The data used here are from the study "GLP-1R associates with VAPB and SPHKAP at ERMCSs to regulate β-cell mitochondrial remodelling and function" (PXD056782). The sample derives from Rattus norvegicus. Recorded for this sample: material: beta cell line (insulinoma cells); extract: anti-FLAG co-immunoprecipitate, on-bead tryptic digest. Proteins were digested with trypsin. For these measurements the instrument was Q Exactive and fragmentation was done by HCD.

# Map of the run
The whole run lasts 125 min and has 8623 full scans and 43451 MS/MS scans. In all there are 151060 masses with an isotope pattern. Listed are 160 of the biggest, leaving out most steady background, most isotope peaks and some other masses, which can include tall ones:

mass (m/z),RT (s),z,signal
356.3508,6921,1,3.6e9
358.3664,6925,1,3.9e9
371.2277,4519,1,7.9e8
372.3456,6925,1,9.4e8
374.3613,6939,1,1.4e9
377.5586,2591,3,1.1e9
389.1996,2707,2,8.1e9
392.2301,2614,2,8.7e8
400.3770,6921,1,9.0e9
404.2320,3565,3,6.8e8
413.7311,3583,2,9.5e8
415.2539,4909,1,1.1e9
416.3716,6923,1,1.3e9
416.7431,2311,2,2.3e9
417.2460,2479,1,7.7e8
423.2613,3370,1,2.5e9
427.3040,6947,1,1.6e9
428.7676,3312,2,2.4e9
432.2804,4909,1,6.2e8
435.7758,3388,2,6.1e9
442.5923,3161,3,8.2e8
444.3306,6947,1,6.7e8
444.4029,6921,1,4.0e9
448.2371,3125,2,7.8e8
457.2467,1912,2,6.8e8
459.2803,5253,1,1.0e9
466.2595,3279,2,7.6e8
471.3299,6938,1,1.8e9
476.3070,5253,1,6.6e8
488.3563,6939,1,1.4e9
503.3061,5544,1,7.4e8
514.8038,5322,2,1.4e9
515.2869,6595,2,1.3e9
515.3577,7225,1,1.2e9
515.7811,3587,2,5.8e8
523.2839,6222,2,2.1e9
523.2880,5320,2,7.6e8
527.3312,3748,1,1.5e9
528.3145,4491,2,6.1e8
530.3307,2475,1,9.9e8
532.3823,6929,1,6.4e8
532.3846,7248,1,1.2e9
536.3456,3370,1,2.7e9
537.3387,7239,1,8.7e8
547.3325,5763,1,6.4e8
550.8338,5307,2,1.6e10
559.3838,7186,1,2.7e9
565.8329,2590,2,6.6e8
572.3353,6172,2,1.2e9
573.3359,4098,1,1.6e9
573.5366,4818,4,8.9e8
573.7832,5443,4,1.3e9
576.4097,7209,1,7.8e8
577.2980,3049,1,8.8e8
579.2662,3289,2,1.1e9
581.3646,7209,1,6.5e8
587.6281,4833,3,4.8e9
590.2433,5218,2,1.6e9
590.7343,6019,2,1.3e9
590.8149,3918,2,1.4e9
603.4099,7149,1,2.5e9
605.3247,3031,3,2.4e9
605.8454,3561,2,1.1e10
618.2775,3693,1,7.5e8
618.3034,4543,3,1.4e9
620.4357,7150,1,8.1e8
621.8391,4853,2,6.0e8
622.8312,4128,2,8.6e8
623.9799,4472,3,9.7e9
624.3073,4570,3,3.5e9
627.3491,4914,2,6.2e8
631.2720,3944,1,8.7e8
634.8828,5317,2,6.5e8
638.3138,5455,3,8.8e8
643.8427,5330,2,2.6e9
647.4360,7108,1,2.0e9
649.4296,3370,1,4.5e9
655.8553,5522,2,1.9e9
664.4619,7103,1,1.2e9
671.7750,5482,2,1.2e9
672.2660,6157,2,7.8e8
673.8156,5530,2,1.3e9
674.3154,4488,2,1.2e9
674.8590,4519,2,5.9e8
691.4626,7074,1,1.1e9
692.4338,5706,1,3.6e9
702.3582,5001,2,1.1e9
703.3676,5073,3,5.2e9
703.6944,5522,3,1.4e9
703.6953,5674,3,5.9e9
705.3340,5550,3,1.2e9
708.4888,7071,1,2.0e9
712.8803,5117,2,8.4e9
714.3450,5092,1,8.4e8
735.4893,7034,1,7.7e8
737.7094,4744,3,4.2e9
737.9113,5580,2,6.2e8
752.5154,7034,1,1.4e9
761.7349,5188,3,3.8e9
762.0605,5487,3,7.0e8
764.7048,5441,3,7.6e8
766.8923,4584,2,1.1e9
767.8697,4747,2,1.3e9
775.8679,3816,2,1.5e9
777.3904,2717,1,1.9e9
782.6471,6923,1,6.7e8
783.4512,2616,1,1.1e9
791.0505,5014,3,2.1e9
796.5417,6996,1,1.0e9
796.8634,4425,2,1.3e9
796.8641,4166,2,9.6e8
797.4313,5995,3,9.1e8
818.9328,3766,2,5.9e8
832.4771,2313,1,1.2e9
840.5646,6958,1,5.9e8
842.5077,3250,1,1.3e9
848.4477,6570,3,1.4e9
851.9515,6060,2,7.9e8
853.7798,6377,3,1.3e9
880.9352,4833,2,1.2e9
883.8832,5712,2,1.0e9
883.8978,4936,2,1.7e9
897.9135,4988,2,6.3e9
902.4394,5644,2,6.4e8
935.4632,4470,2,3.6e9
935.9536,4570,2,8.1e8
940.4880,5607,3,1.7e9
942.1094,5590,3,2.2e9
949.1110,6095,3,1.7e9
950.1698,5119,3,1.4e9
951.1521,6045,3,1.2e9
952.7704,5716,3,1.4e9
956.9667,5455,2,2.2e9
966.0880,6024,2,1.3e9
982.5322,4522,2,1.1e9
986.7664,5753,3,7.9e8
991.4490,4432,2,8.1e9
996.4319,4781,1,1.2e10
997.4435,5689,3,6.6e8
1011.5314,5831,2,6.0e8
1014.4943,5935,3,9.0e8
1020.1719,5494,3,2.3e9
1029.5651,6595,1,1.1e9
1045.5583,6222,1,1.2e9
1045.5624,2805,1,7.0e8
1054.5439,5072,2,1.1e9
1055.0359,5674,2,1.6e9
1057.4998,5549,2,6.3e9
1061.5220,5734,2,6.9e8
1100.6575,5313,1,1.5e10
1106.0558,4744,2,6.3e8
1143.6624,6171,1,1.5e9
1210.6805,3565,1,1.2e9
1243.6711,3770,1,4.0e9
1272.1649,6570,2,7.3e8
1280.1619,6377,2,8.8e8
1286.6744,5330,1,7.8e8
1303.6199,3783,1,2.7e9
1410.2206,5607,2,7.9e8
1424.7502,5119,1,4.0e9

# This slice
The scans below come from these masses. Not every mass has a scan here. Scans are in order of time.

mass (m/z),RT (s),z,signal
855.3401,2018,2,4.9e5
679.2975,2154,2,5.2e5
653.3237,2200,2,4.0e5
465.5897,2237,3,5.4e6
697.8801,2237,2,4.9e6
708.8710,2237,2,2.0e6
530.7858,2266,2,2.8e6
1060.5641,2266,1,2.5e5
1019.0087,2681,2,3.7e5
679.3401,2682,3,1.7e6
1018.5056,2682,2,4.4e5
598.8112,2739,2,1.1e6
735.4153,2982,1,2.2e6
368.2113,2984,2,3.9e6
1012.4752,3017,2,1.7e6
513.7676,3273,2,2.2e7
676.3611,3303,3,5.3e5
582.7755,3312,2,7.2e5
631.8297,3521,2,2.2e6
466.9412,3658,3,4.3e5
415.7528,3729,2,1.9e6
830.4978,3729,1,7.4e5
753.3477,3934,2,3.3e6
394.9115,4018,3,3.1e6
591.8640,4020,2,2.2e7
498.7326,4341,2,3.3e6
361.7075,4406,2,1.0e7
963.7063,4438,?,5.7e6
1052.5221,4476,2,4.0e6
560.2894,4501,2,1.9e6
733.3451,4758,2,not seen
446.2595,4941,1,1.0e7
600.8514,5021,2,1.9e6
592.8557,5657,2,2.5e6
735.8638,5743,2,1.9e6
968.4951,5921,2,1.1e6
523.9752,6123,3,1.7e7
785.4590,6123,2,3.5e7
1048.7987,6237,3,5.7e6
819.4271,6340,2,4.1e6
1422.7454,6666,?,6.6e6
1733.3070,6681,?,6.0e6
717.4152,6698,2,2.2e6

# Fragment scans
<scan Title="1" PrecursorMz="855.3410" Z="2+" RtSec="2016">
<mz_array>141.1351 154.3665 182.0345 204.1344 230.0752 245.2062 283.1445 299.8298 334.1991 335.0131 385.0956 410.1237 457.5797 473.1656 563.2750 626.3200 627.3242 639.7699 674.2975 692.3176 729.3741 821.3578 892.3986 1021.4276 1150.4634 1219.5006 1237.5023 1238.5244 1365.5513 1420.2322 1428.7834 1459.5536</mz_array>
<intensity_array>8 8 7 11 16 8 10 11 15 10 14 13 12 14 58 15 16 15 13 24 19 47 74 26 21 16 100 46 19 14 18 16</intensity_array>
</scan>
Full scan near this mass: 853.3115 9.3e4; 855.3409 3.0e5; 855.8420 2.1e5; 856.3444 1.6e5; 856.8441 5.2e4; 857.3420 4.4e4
What it could be:
- DNDGASEEAEESGSQGK: 99%
Peaks accounted for: 204.1344: y2 | 230.0752: b2 | 385.0956: b4-NH3 | 473.1656: b5 | 563.2750: y6 | 674.2975: y7-H2O | 692.3176: y7 | 821.3578: y8 | 892.3986: y9 | 1021.4276: y10 | 1150.4634: y11 | 1219.5006: y12-H2O | 1237.5023: y12 | 1365.5513: y14

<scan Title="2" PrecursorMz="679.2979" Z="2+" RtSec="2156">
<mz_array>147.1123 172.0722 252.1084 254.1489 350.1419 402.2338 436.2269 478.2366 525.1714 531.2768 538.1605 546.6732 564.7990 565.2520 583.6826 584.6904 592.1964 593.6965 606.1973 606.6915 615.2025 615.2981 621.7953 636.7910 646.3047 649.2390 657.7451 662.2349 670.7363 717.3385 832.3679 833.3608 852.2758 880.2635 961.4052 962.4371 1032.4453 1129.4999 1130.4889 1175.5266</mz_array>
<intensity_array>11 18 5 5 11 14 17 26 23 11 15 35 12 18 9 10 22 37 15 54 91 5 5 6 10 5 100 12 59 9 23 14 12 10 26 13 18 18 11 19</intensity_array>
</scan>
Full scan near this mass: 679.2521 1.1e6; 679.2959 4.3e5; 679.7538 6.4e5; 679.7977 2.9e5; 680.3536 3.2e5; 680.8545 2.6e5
What it could be:
- NGGPAEDADEGPTK: 99%
Peaks accounted for: 147.1123: y1 | 172.0722: b2 | 402.2338: y4 | 531.2768: y5 | 565.2520: y11^2 | 646.3047: y6 | 717.3385: y7 | 832.3679: y8 | 961.4052: y9 | 1032.4453: y10 | 1129.4999: y11

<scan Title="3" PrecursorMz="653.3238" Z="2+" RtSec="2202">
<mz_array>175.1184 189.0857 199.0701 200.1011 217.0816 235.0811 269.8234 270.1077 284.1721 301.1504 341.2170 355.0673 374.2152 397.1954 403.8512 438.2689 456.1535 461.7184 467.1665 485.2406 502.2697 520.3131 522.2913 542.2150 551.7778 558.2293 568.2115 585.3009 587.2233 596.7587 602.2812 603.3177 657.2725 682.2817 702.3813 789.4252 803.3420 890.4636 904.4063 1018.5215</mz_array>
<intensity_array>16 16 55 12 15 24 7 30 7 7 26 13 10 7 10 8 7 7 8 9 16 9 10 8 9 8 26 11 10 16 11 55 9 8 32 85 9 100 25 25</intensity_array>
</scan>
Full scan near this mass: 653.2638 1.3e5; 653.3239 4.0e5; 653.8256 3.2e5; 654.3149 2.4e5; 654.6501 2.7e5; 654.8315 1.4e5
What it could be:
- DTAQTSVTQAQR: 99%
Peaks accounted for: 175.1184: y1 | 189.0857: a2 | 199.0701: b2-H2O | 200.1011: int(AQ) | 217.0816: b2 | 270.1077: b3-H2O | 301.1504: int(TAQ) | 374.2152: y3 | 485.2406: y4-NH3 | 502.2697: y4 | 585.3009: y5-H2O | 587.2233: b6-NH3 | 603.3177: y5 | 702.3813: y6 | 789.4252: y7 | 890.4636: y8 | 1018.5215: y9

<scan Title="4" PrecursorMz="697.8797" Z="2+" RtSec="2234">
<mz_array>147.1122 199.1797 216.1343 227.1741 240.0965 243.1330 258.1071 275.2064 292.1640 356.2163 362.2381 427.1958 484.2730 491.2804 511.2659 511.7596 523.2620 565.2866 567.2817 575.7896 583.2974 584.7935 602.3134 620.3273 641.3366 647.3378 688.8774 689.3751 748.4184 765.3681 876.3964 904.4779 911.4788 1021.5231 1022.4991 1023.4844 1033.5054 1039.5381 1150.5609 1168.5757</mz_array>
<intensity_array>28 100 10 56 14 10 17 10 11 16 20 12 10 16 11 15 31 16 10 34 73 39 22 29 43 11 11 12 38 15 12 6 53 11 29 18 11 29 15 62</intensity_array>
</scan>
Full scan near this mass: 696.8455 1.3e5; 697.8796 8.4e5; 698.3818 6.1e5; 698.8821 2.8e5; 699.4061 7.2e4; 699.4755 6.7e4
What it could be:
- LLEQYKEESKK: 99%
Peaks accounted for: 147.1122: y1 | 199.1797: a2 | 216.1343: int(SK) | 227.1741: b2 | 240.0965: int(EQ-H2O) | 243.1330: int(LE) | 258.1071: int(EQ) | 275.2064: y2 | 292.1640: int(YK) | 356.2163: b3 | 362.2381: y3 | 484.2730: b4 | 491.2804: y4 | 511.2659: y8-H2O^2 | 511.7596: y8-NH3^2 | 575.7896: y9-H2O^2 | 584.7935: y9^2 | 602.3134: y5-H2O | 620.3273: y5 | 641.3366: y10^2 | 647.3378: b5 | 688.8774: parent-H2O^2 | 689.3751: parent-H2O^2+i | 748.4184: y6 | 904.4779: b7 | 911.4788: y7 | 1021.5231: y8-H2O | 1039.5381: y8 | 1150.5609: y9-H2O | 1168.5757: y9

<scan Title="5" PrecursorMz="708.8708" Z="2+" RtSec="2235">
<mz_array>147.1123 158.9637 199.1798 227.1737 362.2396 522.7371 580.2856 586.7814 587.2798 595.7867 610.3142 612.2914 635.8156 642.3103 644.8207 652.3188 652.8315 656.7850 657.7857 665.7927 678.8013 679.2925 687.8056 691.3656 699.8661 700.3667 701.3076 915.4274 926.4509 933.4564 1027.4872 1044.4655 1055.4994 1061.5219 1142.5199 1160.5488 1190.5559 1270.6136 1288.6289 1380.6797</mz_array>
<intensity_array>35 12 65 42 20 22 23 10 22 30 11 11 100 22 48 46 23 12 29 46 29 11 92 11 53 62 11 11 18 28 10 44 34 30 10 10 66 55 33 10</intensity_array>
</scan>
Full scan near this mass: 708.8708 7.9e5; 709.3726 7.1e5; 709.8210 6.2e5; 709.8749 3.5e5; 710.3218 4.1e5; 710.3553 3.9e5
Against scan 4, this peptide measures about 21.98 Da heavier. Recurring here: that scan's b2, y1 and y3. Shifted by that mass, divided by the ion's charge: scan 4's y5 to 642.3103, y7 to 933.4564, y8 to 1061.5219, y9 to 1190.5559, y9^2 to 595.7867.
What it could be:
- LLEQYKEESKK with a sodium ion in place of a proton (+21.982 Da) (unlocalised): 90%
Peaks accounted for: 147.1123: y1 | 199.1798: a2 | 227.1737: b2 | 362.2396: y3 | 586.7814: y9-H2O^2 | 587.2798: y9-NH3^2 | 595.7867: y9^2 | 635.8156: b10^2 | 642.3103: y5 | 652.3188: y10^2 | 699.8661: parent-H2O^2 | 700.3667: parent-NH3^2 | 933.4564: y7 | 1055.4994: b8 | 1061.5219: y8 | 1142.5199: b9 | 1190.5559: y9 | 1270.6136: b10

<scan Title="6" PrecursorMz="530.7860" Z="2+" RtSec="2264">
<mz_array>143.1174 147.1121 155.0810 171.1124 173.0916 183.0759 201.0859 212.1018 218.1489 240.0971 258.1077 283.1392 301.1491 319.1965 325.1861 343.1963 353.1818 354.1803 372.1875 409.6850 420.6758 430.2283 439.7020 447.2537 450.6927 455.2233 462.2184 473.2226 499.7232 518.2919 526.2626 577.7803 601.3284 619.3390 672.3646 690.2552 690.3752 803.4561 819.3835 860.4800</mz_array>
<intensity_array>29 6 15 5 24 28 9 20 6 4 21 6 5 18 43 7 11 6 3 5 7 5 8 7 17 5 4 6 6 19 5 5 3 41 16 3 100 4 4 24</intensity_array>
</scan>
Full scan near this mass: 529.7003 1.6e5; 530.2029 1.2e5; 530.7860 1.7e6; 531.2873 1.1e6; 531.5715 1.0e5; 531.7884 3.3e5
What it could be:
- EAGIATAQTAK: 99%
Peaks accounted for: 143.1174: int(GI-CO) | 147.1121: y1 | 171.1124: int(GI) | 173.0916: a2 | 183.0759: b2-H2O | 201.0859: b2 | 218.1489: y2 | 240.0971: b3-H2O | 258.1077: b3 | 283.1392: int(TAQ-H2O) | 301.1491: int(TAQ) | 319.1965: y3 | 343.1963: int(GIAT) | 353.1818: b4-H2O | 372.1875: int(ATAQ) | 430.2283: y4-NH3 | 447.2537: y4 | 518.2919: y5 | 601.3284: y6-H2O | 619.3390: y6 | 672.3646: y7-H2O | 690.3752: y7 | 803.4561: y8 | 860.4800: y9

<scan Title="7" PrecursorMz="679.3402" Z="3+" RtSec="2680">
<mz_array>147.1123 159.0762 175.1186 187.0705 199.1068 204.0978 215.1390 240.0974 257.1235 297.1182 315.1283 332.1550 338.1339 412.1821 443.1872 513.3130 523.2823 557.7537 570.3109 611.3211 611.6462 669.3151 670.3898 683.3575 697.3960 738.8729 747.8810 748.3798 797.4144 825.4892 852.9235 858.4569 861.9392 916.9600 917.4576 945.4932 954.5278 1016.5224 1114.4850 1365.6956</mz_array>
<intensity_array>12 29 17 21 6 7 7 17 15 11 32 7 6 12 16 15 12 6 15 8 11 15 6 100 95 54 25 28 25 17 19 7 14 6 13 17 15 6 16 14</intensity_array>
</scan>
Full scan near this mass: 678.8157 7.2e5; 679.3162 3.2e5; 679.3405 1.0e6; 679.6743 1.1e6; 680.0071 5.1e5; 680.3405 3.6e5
What it could be:
- DAQQVEPEGQEKPSPAAVR: 99%
Peaks accounted for: 159.0762: a2 | 175.1186: y1 | 187.0705: b2 | 257.1235: int(QQ) | 297.1182: b3-H2O | 315.1283: b3 | 412.1821: int(PEGQ) | 443.1872: b4 | 513.3130: y5 | 523.2823: int(PSPAAV) | 570.3109: y11^2 | 669.3151: int(PEGQEK) | 683.3575: y13^2 | 697.3960: y7 | 738.8729: y14-H2O^2 | 747.8810: y14^2 | 748.3798: y14^2+i | 797.4144: y15^2 | 825.4892: y8 | 852.9235: y16-NH3^2 | 916.9600: y17-NH3^2 | 917.4576: y17-NH3^2+i | 954.5278: y9 | 1365.6956: y13

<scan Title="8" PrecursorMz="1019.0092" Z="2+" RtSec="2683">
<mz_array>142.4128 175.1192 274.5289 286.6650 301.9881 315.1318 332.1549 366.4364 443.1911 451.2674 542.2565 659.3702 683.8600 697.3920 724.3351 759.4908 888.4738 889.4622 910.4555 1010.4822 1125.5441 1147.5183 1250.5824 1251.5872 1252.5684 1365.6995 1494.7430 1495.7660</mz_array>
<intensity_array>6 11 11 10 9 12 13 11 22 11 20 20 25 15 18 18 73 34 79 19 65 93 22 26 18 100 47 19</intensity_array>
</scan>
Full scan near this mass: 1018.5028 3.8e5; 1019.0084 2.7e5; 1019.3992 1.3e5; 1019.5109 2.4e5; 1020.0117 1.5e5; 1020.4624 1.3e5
What it could be:
- DAQQVEPEGQEKPSPAAVR as its M+1 isotope: 90%
Peaks accounted for: 175.1192: y1 | 315.1318: b3 | 443.1911: b4 | 542.2565: b5 | 697.3920: y7 | 1365.6995: y13 | 1494.7430: y14

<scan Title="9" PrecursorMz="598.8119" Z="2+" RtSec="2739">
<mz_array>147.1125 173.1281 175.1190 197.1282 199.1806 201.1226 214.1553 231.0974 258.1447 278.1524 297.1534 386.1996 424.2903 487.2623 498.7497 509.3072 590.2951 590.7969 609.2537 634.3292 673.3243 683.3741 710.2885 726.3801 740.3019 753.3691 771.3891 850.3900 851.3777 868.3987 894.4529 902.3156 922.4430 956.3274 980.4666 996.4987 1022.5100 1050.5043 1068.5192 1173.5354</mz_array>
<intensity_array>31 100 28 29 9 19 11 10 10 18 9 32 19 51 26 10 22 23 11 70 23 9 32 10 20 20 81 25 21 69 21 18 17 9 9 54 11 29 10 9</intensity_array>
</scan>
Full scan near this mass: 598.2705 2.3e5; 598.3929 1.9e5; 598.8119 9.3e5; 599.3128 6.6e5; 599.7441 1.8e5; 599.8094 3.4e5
What it could be:
- SLKDEDVLQK plus a sodium ion in place of a proton (+21.982 Da), site not determined: 90%
Peaks accounted for: 147.1125: y1 | 173.1281: a2 | 201.1226: b2 | 258.1447: y2-NH3 | 498.7497: y8^2 | 590.2951: parent-NH3^2 | 590.7969: parent-NH3^2+i | 710.2885: b6 | 753.3691: y6 | 850.3900: y7-H2O | 851.3777: y7-NH3 | 868.3987: y7 | 894.4529: a8 | 922.4430: b8 | 996.4987: y8 | 1022.5100: a9 | 1050.5043: b9

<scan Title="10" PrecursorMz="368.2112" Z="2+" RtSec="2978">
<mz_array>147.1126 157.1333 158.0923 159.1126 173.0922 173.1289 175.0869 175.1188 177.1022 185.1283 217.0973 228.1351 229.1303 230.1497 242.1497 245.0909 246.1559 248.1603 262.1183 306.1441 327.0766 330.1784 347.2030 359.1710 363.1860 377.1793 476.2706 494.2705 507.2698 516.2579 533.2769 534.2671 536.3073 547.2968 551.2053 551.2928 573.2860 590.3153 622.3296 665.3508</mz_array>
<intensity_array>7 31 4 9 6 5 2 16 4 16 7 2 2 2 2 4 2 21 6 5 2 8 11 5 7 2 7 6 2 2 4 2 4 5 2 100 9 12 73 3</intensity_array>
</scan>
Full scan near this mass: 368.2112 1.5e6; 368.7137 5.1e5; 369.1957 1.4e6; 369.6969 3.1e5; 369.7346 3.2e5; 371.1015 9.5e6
What it could be:
- LAGFTAR: 99%
Peaks accounted for: 157.1333: a2 | 158.0923: y1-NH3 | 173.0922: int(TA) | 175.1188: y1 | 185.1283: b2 | 229.1303: y2-NH3 | 242.1497: b3 | 246.1559: y2 | 306.1441: int(GFT) | 330.1784: y3-NH3 | 347.2030: y3 | 377.1793: int(AGFT) | 494.2705: y4 | 533.2769: y5-H2O | 534.2671: y5-NH3 | 551.2928: y5 | 622.3296: y6

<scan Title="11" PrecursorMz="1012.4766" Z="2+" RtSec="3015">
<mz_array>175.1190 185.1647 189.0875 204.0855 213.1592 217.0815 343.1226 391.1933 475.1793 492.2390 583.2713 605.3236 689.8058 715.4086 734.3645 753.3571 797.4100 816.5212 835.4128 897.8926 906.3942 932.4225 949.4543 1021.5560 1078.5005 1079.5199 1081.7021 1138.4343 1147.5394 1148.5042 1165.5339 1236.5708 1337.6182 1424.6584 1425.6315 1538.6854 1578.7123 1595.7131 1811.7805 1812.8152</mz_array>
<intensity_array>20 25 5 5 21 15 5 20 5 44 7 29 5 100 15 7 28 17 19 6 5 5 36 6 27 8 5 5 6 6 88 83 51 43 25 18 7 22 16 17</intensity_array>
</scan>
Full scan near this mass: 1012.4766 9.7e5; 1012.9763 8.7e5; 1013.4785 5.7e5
What it could be:
- LVSEGNSTASENTEITSER: 99%
Peaks accounted for: 175.1190: y1 | 185.1647: a2 | 189.0875: int(ST) | 213.1592: b2 | 217.0815: int(SE) | 391.1933: y3 | 492.2390: y4 | 583.2713: y10^2 | 605.3236: y5 | 734.3645: y6 | 835.4128: y7 | 897.8926: y17-NH3^2 | 906.3942: y17^2 | 932.4225: y8-NH3 | 949.4543: y8 | 1078.5005: y9 | 1148.5042: y10-NH3 | 1165.5339: y10 | 1236.5708: y11 | 1337.6182: y12 | 1424.6584: y13 | 1538.6854: y14 | 1595.7131: y15 | 1811.7805: y17

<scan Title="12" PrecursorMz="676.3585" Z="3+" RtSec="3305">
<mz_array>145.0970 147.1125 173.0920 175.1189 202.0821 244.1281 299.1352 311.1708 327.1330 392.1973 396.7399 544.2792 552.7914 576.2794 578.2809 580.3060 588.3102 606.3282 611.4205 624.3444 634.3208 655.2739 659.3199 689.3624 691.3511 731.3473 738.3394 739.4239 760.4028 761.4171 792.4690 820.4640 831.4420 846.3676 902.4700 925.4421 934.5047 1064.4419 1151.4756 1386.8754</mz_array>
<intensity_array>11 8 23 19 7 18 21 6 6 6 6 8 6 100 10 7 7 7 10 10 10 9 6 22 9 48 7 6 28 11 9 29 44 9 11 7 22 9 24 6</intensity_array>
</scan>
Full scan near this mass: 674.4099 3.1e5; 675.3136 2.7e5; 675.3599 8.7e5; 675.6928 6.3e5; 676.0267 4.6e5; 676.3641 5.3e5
What it could be:
- ATPRPTPVNSTAAALPSNMK as its M+3 isotope: 98%
Peaks accounted for: 145.0970: a2 | 147.1125: y1 | 173.0920: b2 | 202.0821: int(NS) | 244.1281: int(TAA) | 299.1352: int(PSN) | 311.1708: int(PVN) | 392.1973: y3 | 552.7914: b11-H2O^2 | 576.2794: y5 | 588.3102: b12-H2O^2 | 606.3282: b6-H2O | 624.3444: b6 | 689.3624: y6 | 760.4028: y7 | 792.4690: a8 | 820.4640: b8 | 831.4420: y8 | 902.4700: y9 | 934.5047: b9

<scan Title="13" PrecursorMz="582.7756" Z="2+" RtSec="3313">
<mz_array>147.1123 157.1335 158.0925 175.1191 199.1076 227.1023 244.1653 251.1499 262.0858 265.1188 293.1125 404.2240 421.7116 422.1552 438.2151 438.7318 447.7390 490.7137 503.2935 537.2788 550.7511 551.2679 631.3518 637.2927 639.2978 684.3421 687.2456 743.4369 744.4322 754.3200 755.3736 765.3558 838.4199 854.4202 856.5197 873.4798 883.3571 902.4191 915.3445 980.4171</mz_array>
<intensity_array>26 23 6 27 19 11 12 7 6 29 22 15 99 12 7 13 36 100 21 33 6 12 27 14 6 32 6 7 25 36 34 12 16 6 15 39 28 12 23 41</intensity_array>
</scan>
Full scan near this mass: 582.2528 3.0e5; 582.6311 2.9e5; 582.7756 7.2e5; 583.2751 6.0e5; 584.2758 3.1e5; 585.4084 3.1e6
What it could be:
- ALPEDEESFK: 99%
Peaks accounted for: 147.1123: y1 | 157.1335: a2 | 490.7137: y8^2 | 637.2927: b6-H2O | 639.2978: y5 | 687.2456: int(PEDEES) | 754.3200: y6 | 883.3571: y7 | 980.4171: y8
Probably mixed in: YEELQVTAGR, 2+, precursor 583.29. Ions: 175.1191: y1 | 293.1125: b2 | 404.2240: y4 | 422.1552: b3 | 503.2935: y5 | 631.3518: y6 | 744.4322: y7 | 873.4798: y8

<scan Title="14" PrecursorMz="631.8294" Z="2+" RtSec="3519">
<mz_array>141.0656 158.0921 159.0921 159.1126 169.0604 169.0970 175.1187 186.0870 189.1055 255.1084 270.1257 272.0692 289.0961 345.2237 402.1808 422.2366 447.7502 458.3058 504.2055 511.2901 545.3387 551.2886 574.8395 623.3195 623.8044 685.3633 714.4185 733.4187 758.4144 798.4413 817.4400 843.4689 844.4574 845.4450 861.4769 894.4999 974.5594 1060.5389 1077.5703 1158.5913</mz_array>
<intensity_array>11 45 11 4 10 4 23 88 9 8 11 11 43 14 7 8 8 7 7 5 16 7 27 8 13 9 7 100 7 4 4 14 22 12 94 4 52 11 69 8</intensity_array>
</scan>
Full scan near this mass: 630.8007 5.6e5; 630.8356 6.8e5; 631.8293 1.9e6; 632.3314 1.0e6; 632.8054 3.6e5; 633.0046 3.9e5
What it could be:
- NACLQTSSLAVR: 99%
Peaks accounted for: 158.0921: a2 | 169.0604: b2-NH3 | 175.1187: y1 | 186.0870: b2 | 272.0692: b3-NH3 | 289.0961: b3 | 345.2237: y3 | 402.1808: b4 | 422.2366: y8-H2O^2 | 458.3058: y4 | 545.3387: y5 | 623.3195: parent-NH3^2 | 733.4187: y7 | 843.4689: y8-H2O | 844.4574: y8-NH3 | 861.4769: y8 | 974.5594: y9 | 1060.5389: y10-NH3 | 1077.5703: y10

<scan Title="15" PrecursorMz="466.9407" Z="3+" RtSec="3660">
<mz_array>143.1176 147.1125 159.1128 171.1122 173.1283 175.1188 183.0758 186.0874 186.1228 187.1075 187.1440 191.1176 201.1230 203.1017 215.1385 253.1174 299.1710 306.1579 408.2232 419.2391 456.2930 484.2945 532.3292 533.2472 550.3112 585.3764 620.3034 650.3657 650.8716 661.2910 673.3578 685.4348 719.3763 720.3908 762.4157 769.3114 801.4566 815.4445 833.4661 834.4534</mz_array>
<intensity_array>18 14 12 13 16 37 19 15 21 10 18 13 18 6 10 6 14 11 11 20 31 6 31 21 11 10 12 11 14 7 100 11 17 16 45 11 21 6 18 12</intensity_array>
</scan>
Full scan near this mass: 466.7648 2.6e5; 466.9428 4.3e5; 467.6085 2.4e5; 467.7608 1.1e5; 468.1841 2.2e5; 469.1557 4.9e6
What it could be:
- VSLANLKPSLNSR: 85%
Peaks accounted for: 159.1128: a2 | 175.1188: y1 | 187.1075: b2 | 299.1710: int(LAN) | 550.3112: y10^2 | 650.3657: y12^2 | 650.8716: y12^2+i | 673.3578: y6 | 801.4566: y7

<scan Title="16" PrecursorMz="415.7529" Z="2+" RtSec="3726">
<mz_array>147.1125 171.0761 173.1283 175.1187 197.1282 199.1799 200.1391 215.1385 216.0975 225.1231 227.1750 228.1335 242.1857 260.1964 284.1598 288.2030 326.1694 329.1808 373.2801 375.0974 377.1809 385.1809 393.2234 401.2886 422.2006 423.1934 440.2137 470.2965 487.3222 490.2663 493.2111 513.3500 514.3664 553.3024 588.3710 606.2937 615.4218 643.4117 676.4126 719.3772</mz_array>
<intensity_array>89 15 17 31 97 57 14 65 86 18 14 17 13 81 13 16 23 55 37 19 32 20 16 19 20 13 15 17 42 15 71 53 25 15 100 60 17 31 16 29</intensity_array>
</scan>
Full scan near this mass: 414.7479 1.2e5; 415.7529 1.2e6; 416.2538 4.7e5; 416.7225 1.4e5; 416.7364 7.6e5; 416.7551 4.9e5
What it could be:
- ELTNILK: 98%
Peaks accounted for: 147.1125: y1 | 215.1385: a2 | 225.1231: b2-H2O | 242.1857: y2-H2O | 260.1964: y2 | 326.1694: b3-H2O | 329.1808: int(LTN) | 373.2801: y3 | 440.2137: b4-H2O | 470.2965: y4-NH3 | 487.3222: y4 | 553.3024: b5-H2O | 588.3710: y5

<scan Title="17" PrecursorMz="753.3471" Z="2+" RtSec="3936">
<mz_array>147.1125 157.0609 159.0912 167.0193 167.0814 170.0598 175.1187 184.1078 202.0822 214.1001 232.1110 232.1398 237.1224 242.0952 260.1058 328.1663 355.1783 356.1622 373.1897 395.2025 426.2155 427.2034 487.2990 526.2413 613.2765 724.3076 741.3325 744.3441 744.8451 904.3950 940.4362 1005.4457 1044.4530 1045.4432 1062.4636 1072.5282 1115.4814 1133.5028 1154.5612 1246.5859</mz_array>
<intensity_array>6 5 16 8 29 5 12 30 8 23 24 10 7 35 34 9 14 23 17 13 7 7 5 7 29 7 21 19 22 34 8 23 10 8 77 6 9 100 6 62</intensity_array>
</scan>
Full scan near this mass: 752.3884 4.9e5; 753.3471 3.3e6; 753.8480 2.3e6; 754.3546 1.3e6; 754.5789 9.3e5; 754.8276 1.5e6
What it could be:
- QMIAGTYQSMYGR: 99%
Peaks accounted for: 175.1187: y1 | 232.1110: a2 | 232.1398: y2 | 242.0952: b2-H2O | 260.1058: b2 | 355.1783: b3-H2O | 356.1622: b3-NH3 | 373.1897: b3 | 395.2025: y3 | 426.2155: b4-H2O | 427.2034: b4-NH3 | 526.2413: y4 | 613.2765: y5 | 724.3076: y6-NH3 | 741.3325: y6 | 744.3441: parent-H2O^2 | 744.8451: parent-H2O^2+i | 904.3950: y7 | 1005.4457: y8 | 1044.4530: y9-H2O | 1045.4432: y9-NH3 | 1062.4636: y9 | 1115.4814: y10-H2O | 1133.5028: y10 | 1246.5859: y11

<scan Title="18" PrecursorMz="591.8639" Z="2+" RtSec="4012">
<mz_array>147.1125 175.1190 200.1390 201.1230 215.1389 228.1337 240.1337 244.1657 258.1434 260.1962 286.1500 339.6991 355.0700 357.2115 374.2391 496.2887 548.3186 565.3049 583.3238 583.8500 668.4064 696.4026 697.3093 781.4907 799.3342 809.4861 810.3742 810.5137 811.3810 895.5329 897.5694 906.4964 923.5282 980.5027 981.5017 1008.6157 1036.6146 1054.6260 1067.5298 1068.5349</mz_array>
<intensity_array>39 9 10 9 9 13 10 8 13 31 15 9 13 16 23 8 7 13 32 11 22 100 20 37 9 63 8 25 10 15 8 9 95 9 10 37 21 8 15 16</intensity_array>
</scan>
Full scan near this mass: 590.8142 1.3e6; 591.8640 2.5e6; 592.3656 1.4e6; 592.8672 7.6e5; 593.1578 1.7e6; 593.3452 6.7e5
What it could be:
- REPLSLINLK: 99%
Peaks accounted for: 147.1125: y1 | 200.1390: int(IN-CO) | 228.1337: int(IN) | 260.1962: y2 | 286.1500: b2 | 339.6991: b6-H2O^2 | 357.2115: y3-NH3 | 374.2391: y3 | 496.2887: b4 | 565.3049: b5-H2O | 583.3238: b5 | 668.4064: a6 | 696.4026: b6 | 781.4907: a7 | 809.4861: b7 | 895.5329: a8 | 897.5694: y8 | 906.4964: b8-NH3 | 923.5282: b8 | 1008.6157: y9-H2O | 1036.6146: b9
Probably mixed in: ISGLIYEETR, 2+, precursor 590.81. Ions: 175.1190: y1 | 201.1230: b2 | 258.1434: b3 | 697.3093: y5 | 980.5027: y8 | 1067.5298: y9

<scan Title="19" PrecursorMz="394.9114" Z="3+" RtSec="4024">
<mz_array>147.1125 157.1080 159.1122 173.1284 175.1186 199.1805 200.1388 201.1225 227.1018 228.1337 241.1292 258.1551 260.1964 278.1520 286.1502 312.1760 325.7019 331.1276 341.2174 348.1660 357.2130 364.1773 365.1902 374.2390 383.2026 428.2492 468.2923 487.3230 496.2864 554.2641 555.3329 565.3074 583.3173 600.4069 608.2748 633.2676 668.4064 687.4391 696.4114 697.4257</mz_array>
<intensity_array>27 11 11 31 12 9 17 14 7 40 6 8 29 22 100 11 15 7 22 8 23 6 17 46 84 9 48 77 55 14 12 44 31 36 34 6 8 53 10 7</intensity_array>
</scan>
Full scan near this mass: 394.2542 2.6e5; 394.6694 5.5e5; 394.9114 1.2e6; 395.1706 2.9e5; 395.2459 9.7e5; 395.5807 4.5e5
The same neutral mass as scan 18, in a different charge state and at about the same time. The peaks in common include scan 18's b2, b4, b5, y1, y2 and y3.
What it could be:
- REPLSLINLK: 99%
Peaks accounted for: 147.1125: y1 | 173.1284: int(LS-CO) | 200.1388: int(IN-CO) | 201.1225: int(LS) | 227.1018: int(EP) | 228.1337: int(IN) | 258.1551: a2 | 260.1964: y2 | 286.1502: b2 | 341.2174: int(LIN) | 357.2130: y3-NH3 | 365.1902: b3-H2O | 374.2390: y3 | 383.2026: b3 | 428.2492: int(SLIN) | 468.2923: a4 | 487.3230: y4 | 496.2864: b4 | 565.3074: b5-H2O | 583.3173: b5 | 600.4069: y5 | 687.4391: y6

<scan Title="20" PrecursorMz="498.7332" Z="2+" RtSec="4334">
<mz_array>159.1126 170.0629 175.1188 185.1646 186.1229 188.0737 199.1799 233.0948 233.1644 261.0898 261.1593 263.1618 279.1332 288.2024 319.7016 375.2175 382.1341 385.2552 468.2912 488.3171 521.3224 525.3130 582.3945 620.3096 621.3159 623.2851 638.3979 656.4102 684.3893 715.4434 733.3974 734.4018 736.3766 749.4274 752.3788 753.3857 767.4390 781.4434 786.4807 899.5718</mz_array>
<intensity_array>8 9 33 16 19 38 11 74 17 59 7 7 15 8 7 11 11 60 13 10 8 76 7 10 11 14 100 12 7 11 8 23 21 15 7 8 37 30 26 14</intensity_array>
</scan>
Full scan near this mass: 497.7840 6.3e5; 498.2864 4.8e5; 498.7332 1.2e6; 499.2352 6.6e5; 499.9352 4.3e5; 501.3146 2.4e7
What it could be:
- MELGT(ph)PLR: 99%
Peaks accounted for: 175.1188: y1 | 233.0948: a2 | 261.0898: b2 | 263.1618: y5-H3PO4^2 | 288.2024: y2 | 319.7016: y6-H3PO4^2 | 385.2552: y3 | 468.2912: y4-H3PO4 | 525.3130: y5-H3PO4 | 623.2851: y5 | 638.3979: y6-H3PO4 | 736.3766: y6 | 767.4390: y7-H3PO4

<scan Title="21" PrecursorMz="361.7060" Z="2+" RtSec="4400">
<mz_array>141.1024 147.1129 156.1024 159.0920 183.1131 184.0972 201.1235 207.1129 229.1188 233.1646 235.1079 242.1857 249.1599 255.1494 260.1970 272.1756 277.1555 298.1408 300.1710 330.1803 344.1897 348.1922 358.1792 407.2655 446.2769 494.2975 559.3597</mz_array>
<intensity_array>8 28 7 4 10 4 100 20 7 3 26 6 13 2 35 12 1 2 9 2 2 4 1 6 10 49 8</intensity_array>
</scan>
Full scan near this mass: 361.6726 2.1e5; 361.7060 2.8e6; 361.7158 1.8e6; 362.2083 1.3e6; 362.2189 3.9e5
What it could be: unidentified

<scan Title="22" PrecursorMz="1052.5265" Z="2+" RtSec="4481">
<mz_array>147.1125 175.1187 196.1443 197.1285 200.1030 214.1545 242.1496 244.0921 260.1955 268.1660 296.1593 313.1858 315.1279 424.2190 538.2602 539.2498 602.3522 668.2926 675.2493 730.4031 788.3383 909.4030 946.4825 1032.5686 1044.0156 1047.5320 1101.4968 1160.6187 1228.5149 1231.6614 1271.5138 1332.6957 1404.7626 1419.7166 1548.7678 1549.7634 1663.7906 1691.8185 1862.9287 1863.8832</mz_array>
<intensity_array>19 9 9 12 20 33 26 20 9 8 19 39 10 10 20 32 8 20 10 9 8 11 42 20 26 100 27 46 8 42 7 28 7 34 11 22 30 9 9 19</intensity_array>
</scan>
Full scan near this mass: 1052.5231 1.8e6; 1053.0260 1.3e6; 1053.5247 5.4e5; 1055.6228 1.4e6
What it could be:
- QLAQDESTAITSEQNDILK: 99%
Peaks accounted for: 147.1125: y1 | 200.1030: int(AQ) | 214.1545: a2 | 242.1496: b2 | 244.0921: int(QD) | 260.1955: y2 | 296.1593: b3-NH3 | 313.1858: b3 | 315.1279: int(AQD) | 424.2190: b4-NH3 | 538.2602: b5-H2O | 539.2498: b5-NH3 | 602.3522: y5 | 668.2926: b6-NH3 | 730.4031: y6 | 946.4825: y8 | 1044.0156: parent-NH3^2 | 1047.5320: y9 | 1160.6187: y10 | 1231.6614: y11 | 1332.6957: y12 | 1419.7166: y13 | 1548.7678: y14 | 1663.7906: y15 | 1862.9287: y17

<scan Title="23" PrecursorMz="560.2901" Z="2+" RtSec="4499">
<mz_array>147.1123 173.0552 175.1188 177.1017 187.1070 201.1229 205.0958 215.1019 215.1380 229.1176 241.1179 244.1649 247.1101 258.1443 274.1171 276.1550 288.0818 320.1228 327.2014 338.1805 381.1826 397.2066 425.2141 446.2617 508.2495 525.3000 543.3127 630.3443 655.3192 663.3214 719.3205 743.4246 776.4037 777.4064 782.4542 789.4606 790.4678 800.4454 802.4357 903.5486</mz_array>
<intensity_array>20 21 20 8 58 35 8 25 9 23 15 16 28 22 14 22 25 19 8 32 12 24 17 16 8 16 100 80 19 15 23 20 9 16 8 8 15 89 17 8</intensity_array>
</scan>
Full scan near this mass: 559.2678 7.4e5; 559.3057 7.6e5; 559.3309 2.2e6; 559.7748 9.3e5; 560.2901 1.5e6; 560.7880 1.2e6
What it could be:
- DGFGLSPGIEK: 99%
Peaks accounted for: 147.1123: y1 | 173.0552: b2 | 177.1017: int(GF-CO) | 201.1229: int(LS) | 205.0958: int(GF) | 258.1443: y2-H2O | 276.1550: y2 | 320.1228: b3 | 397.2066: int(PGIE) | 446.2617: y4 | 525.3000: y5-H2O | 543.3127: y5 | 630.3443: y6 | 743.4246: y7 | 800.4454: y8

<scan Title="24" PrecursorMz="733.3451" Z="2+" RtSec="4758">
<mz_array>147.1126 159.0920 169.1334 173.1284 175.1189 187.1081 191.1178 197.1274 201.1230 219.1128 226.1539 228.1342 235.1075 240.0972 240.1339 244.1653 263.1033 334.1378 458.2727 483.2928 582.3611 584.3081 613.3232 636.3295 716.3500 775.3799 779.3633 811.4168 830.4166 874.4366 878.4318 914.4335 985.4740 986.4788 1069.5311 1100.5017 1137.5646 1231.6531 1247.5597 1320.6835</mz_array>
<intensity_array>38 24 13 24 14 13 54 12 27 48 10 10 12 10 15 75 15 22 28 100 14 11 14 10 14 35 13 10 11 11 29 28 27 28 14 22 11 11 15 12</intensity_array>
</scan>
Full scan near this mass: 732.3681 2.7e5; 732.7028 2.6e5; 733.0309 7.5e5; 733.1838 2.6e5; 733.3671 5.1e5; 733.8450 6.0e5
What it could be:
- FAFDACNDVPAAPK: 99%
Peaks accounted for: 147.1126: y1 | 169.1334: int(VP-CO) | 191.1178: a2 | 197.1274: int(VP) | 219.1128: b2 | 226.1539: y2-H2O | 235.1075: int(FD-CO) | 240.1339: int(PAA) | 244.1653: y2 | 263.1033: int(FD) | 334.1378: int(AFD) | 483.2928: y5 | 582.3611: y6 | 914.4335: y9 | 985.4740: y10 | 986.4788: y10+i | 1100.5017: y11 | 1247.5597: y12

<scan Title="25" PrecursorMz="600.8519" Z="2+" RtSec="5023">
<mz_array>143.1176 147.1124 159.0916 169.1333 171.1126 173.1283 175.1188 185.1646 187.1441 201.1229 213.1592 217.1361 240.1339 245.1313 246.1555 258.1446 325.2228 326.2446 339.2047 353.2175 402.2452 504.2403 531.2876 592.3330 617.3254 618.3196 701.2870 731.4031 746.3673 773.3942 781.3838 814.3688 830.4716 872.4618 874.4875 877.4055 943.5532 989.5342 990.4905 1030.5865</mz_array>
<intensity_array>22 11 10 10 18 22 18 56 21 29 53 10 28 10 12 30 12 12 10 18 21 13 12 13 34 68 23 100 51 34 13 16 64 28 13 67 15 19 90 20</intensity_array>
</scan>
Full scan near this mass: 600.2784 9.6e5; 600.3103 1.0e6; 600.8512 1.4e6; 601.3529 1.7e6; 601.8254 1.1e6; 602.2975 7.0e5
What it could be:
- GLSLVLSEGGLR: 99%
Peaks accounted for: 143.1176: a2 | 171.1126: b2 | 175.1188: y1 | 240.1339: b3-H2O | 258.1446: b3 | 326.2446: int(LVL) | 353.2175: b4-H2O | 402.2452: y4 | 531.2876: y5 | 592.3330: parent-NH3^2 | 618.3196: y6 | 731.4031: y7 | 830.4716: y8 | 943.5532: y9 | 1030.5865: y10

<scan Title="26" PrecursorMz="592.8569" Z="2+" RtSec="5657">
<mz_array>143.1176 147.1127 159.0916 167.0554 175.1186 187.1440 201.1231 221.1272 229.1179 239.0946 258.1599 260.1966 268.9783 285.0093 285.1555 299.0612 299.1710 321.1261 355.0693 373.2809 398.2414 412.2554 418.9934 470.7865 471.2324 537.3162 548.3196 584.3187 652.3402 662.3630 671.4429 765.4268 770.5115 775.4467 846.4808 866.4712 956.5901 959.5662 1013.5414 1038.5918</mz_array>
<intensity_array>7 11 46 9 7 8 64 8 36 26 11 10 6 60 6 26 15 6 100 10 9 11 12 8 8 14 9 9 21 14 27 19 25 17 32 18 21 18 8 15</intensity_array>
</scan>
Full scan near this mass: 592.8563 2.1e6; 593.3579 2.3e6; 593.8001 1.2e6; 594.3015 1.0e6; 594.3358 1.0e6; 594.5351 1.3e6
What it could be:
- VEWVNALILK: 99%
Peaks accounted for: 147.1127: y1 | 159.0916: imm W | 201.1231: a2 | 229.1179: b2 | 260.1966: y2 | 285.1555: int(VNA) | 299.1710: int(NAL) | 373.2809: y3 | 398.2414: int(VNAL) | 412.2554: int(NALI) | 471.2324: int(WVNA) | 671.4429: y6 | 770.5115: y7 | 956.5901: y8 | 1038.5918: b9

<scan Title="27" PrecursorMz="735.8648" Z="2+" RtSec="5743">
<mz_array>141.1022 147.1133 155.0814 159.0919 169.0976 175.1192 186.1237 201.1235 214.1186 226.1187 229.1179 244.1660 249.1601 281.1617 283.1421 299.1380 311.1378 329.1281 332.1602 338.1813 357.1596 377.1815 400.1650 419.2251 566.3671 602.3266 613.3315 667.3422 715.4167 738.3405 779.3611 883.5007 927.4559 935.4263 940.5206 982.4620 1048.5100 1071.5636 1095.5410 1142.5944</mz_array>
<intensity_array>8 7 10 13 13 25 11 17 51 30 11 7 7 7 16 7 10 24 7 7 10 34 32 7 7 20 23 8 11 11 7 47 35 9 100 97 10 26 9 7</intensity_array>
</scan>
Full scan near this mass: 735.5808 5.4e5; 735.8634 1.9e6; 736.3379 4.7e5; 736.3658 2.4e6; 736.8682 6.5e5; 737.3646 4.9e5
What it could be:
- (carb)-MGPAMGPALGAGIER: 85%
Peaks accounted for: 175.1192: y1 | 226.1187: int(GPA) | 329.1281: b3 | 357.1596: int(GPAM) | 400.1650: b4 | 602.3266: y6 | 715.4167: y7 | 883.5007: y9 | 940.5206: y10 | 1071.5636: y11 | 1142.5944: y12

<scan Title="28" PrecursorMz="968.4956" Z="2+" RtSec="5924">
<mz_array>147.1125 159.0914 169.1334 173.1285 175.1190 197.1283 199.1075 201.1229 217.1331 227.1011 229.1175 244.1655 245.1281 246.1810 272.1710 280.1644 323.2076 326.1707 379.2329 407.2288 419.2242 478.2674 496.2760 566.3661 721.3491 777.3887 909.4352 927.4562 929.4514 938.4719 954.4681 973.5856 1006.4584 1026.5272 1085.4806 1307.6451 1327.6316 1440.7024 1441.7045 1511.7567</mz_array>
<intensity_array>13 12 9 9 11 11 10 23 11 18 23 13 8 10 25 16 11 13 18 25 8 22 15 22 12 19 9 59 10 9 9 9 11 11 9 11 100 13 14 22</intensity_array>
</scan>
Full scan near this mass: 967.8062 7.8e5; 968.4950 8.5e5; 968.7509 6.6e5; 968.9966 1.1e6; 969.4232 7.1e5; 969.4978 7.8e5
What it could be:
- EPVVALPFEAGEYYVPR: 99%
Peaks accounted for: 169.1334: int(PV-CO) | 175.1190: y1 | 197.1283: int(PV) | 199.1075: a2 | 217.1331: int(PF-CO) | 227.1011: b2 | 245.1281: int(PF) | 272.1710: y2 | 326.1707: b3 | 407.2288: b4-H2O | 478.2674: b5-H2O | 496.2760: b5 | 954.4681: y8 | 1327.6316: y11 | 1440.7024: y12 | 1441.7045: y12+i | 1511.7567: y13

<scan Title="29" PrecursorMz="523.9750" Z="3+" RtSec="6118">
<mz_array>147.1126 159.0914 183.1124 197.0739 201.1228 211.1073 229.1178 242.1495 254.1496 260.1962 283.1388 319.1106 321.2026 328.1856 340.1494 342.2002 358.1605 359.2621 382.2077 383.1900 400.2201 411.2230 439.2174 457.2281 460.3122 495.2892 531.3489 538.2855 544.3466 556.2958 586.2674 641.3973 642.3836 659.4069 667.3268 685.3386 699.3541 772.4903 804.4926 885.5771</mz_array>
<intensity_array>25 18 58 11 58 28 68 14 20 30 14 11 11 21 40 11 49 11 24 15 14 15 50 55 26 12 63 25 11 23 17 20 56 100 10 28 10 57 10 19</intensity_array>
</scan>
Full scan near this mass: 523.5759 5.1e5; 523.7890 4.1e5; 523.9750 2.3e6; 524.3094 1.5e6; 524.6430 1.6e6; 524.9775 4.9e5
What it could be:
- EVEVVEIIQATVIK: 99%
Peaks accounted for: 147.1126: y1 | 201.1228: a2 | 211.1073: b2-H2O | 229.1178: b2 | 242.1495: int(IQ) | 260.1962: y2 | 321.2026: y6-H2O^2 | 328.1856: int(VEV) | 340.1494: b3-H2O | 342.2002: int(VEI) | 358.1605: b3 | 359.2621: y3 | 400.2201: int(QATV) | 439.2174: b4-H2O | 457.2281: b4 | 460.3122: y4 | 531.3489: y5 | 538.2855: b5-H2O | 556.2958: b5 | 641.3973: y6-H2O | 642.3836: y6-NH3 | 659.4069: y6 | 667.3268: b6-H2O | 685.3386: b6 | 772.4903: y7 | 885.5771: y8

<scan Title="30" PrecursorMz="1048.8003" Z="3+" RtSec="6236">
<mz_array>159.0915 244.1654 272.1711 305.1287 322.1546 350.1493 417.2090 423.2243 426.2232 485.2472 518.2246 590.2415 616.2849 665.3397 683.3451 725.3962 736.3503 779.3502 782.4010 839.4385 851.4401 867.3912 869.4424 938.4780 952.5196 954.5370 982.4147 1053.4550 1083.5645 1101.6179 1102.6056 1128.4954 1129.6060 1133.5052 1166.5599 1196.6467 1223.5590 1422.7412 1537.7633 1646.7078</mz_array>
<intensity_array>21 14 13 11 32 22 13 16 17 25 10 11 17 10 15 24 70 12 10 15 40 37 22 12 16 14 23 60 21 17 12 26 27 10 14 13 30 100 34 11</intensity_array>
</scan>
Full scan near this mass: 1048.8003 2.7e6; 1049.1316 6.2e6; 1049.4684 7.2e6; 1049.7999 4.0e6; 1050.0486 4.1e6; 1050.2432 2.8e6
What it could be:
- WYYPFHYAPFASDFEGIADMPSEFEK: 90%
Peaks accounted for: 159.0915: imm W | 322.1546: a2 | 350.1493: b2 | 423.2243: y3 | 518.2246: y9-H2O^2 | 590.2415: int(PSEFE) | 616.2849: int(PFHYA) | 736.3503: y6 | 867.3912: y7 | 982.4147: y8 | 1053.4550: y9 | 1128.4954: b8 | 1223.5590: y11

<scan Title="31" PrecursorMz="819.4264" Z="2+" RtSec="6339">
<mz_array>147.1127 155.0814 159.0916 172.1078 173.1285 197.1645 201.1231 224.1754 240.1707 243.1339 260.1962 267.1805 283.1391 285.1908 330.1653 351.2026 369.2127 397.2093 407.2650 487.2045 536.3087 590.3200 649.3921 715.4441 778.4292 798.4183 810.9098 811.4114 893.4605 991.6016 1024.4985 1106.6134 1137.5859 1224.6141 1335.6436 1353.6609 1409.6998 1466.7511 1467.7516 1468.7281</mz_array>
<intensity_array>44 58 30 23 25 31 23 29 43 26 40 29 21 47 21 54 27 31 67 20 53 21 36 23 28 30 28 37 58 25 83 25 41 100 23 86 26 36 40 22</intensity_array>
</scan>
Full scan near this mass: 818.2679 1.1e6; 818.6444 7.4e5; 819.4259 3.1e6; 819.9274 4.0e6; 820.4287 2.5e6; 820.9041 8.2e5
What it could be:
- (carb)-KIESLMDEIEFLK: 90%
Peaks accounted for: 147.1127: y1 | 172.1078: b1 | 173.1285: int(SL-CO) | 201.1231: int(SL) | 243.1339: int(IE) | 260.1962: y2 | 267.1805: b2-H2O | 285.1908: b2 | 330.1653: int(IES) | 397.2093: b3-NH3 | 407.2650: y3 | 487.2045: int(DEIE) | 536.3087: y4 | 649.3921: y5 | 778.4292: y6 | 810.9098: parent-NH3^2 | 811.4114: parent-NH3^2+i | 893.4605: y7 | 1024.4985: y8 | 1137.5859: y9 | 1224.6141: y10 | 1335.6436: y11-H2O | 1353.6609: y11 | 1466.7511: y12 | 1467.7516: y12+i

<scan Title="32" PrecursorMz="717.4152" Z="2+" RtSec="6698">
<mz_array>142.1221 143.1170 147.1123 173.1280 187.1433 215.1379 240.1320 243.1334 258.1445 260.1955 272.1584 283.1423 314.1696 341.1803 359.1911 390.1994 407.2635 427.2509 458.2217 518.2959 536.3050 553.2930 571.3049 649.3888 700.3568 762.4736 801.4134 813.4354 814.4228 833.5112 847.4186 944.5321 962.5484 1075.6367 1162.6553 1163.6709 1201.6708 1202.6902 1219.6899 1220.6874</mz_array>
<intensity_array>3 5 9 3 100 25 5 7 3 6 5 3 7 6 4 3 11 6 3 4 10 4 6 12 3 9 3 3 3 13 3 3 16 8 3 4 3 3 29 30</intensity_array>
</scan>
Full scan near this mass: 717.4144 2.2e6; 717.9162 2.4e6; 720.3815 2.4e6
What it could be:
- TLGSLEALLEFLK: 99%
Peaks accounted for: 147.1123: y1 | 187.1433: a2 | 215.1379: b2 | 240.1320: int(LGS-H2O) | 243.1334: int(LE) | 258.1445: int(LGS) | 260.1955: y2 | 272.1584: b3 | 314.1696: int(LEA) | 341.1803: b4-H2O | 359.1911: b4 | 390.1994: int(LEF) | 407.2635: y3 | 427.2509: int(LEAL) | 518.2959: y4-H2O | 536.3050: y4 | 649.3888: y5 | 762.4736: y6 | 833.5112: y7 | 944.5321: y8-H2O | 962.5484: y8 | 1075.6367: y9 | 1201.6708: y11-H2O | 1219.6899: y11 | 1220.6874: y11+i

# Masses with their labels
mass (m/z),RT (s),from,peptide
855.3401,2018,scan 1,DNDGASEEAEESGSQGK
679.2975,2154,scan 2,NGGPAEDADEGPTK
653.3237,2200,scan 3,DTAQTSVTQAQR
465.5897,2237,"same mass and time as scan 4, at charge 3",LLEQYKEESKK
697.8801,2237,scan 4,LLEQYKEESKK
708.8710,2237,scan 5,LLEQYKEESKK with a sodium ion in place of a proton (+21.982 Da); the site is not settled
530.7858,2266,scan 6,EAGIATAQTAK
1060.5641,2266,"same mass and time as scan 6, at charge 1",EAGIATAQTAK
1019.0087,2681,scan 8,DAQQVEPEGQEKPSPAAVR as its M+1 isotope
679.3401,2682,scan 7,DAQQVEPEGQEKPSPAAVR
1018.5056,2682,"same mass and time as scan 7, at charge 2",DAQQVEPEGQEKPSPAAVR
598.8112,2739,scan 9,SLKDEDVLQK + a sodium ion in place of a proton (+21.982 Da) (site open)
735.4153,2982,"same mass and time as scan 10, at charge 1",LAGFTAR
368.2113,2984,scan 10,LAGFTAR
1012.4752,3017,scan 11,LVSEGNSTASENTEITSER
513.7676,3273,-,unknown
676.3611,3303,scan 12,ATPRPTPVNSTAAALPSNMK as its M+3 isotope
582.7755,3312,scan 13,ALPEDEESFK
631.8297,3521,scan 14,NACLQTSSLAVR
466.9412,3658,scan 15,VSLANLKPSLNSR
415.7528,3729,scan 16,ELTNILK
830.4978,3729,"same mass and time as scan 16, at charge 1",ELTNILK
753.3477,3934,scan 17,QMIAGTYQSMYGR
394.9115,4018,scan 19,REPLSLINLK
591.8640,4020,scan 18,REPLSLINLK
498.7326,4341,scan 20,MELGT(ph)PLR
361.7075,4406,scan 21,unknown
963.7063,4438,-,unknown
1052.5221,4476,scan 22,QLAQDESTAITSEQNDILK
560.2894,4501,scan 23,DGFGLSPGIEK
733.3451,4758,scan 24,FAFDACNDVPAAPK
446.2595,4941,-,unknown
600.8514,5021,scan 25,GLSLVLSEGGLR
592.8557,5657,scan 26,VEWVNALILK
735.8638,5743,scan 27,(carb)-MGPAMGPALGAGIER
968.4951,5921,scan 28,EPVVALPFEAGEYYVPR
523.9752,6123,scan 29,EVEVVEIIQATVIK
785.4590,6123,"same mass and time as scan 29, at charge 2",EVEVVEIIQATVIK
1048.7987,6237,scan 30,WYYPFHYAPFASDFEGIADMPSEFEK
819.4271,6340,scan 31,(carb)-KIESLMDEIEFLK
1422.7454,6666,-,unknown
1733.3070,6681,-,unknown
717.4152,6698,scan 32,TLGSLEALLEFLK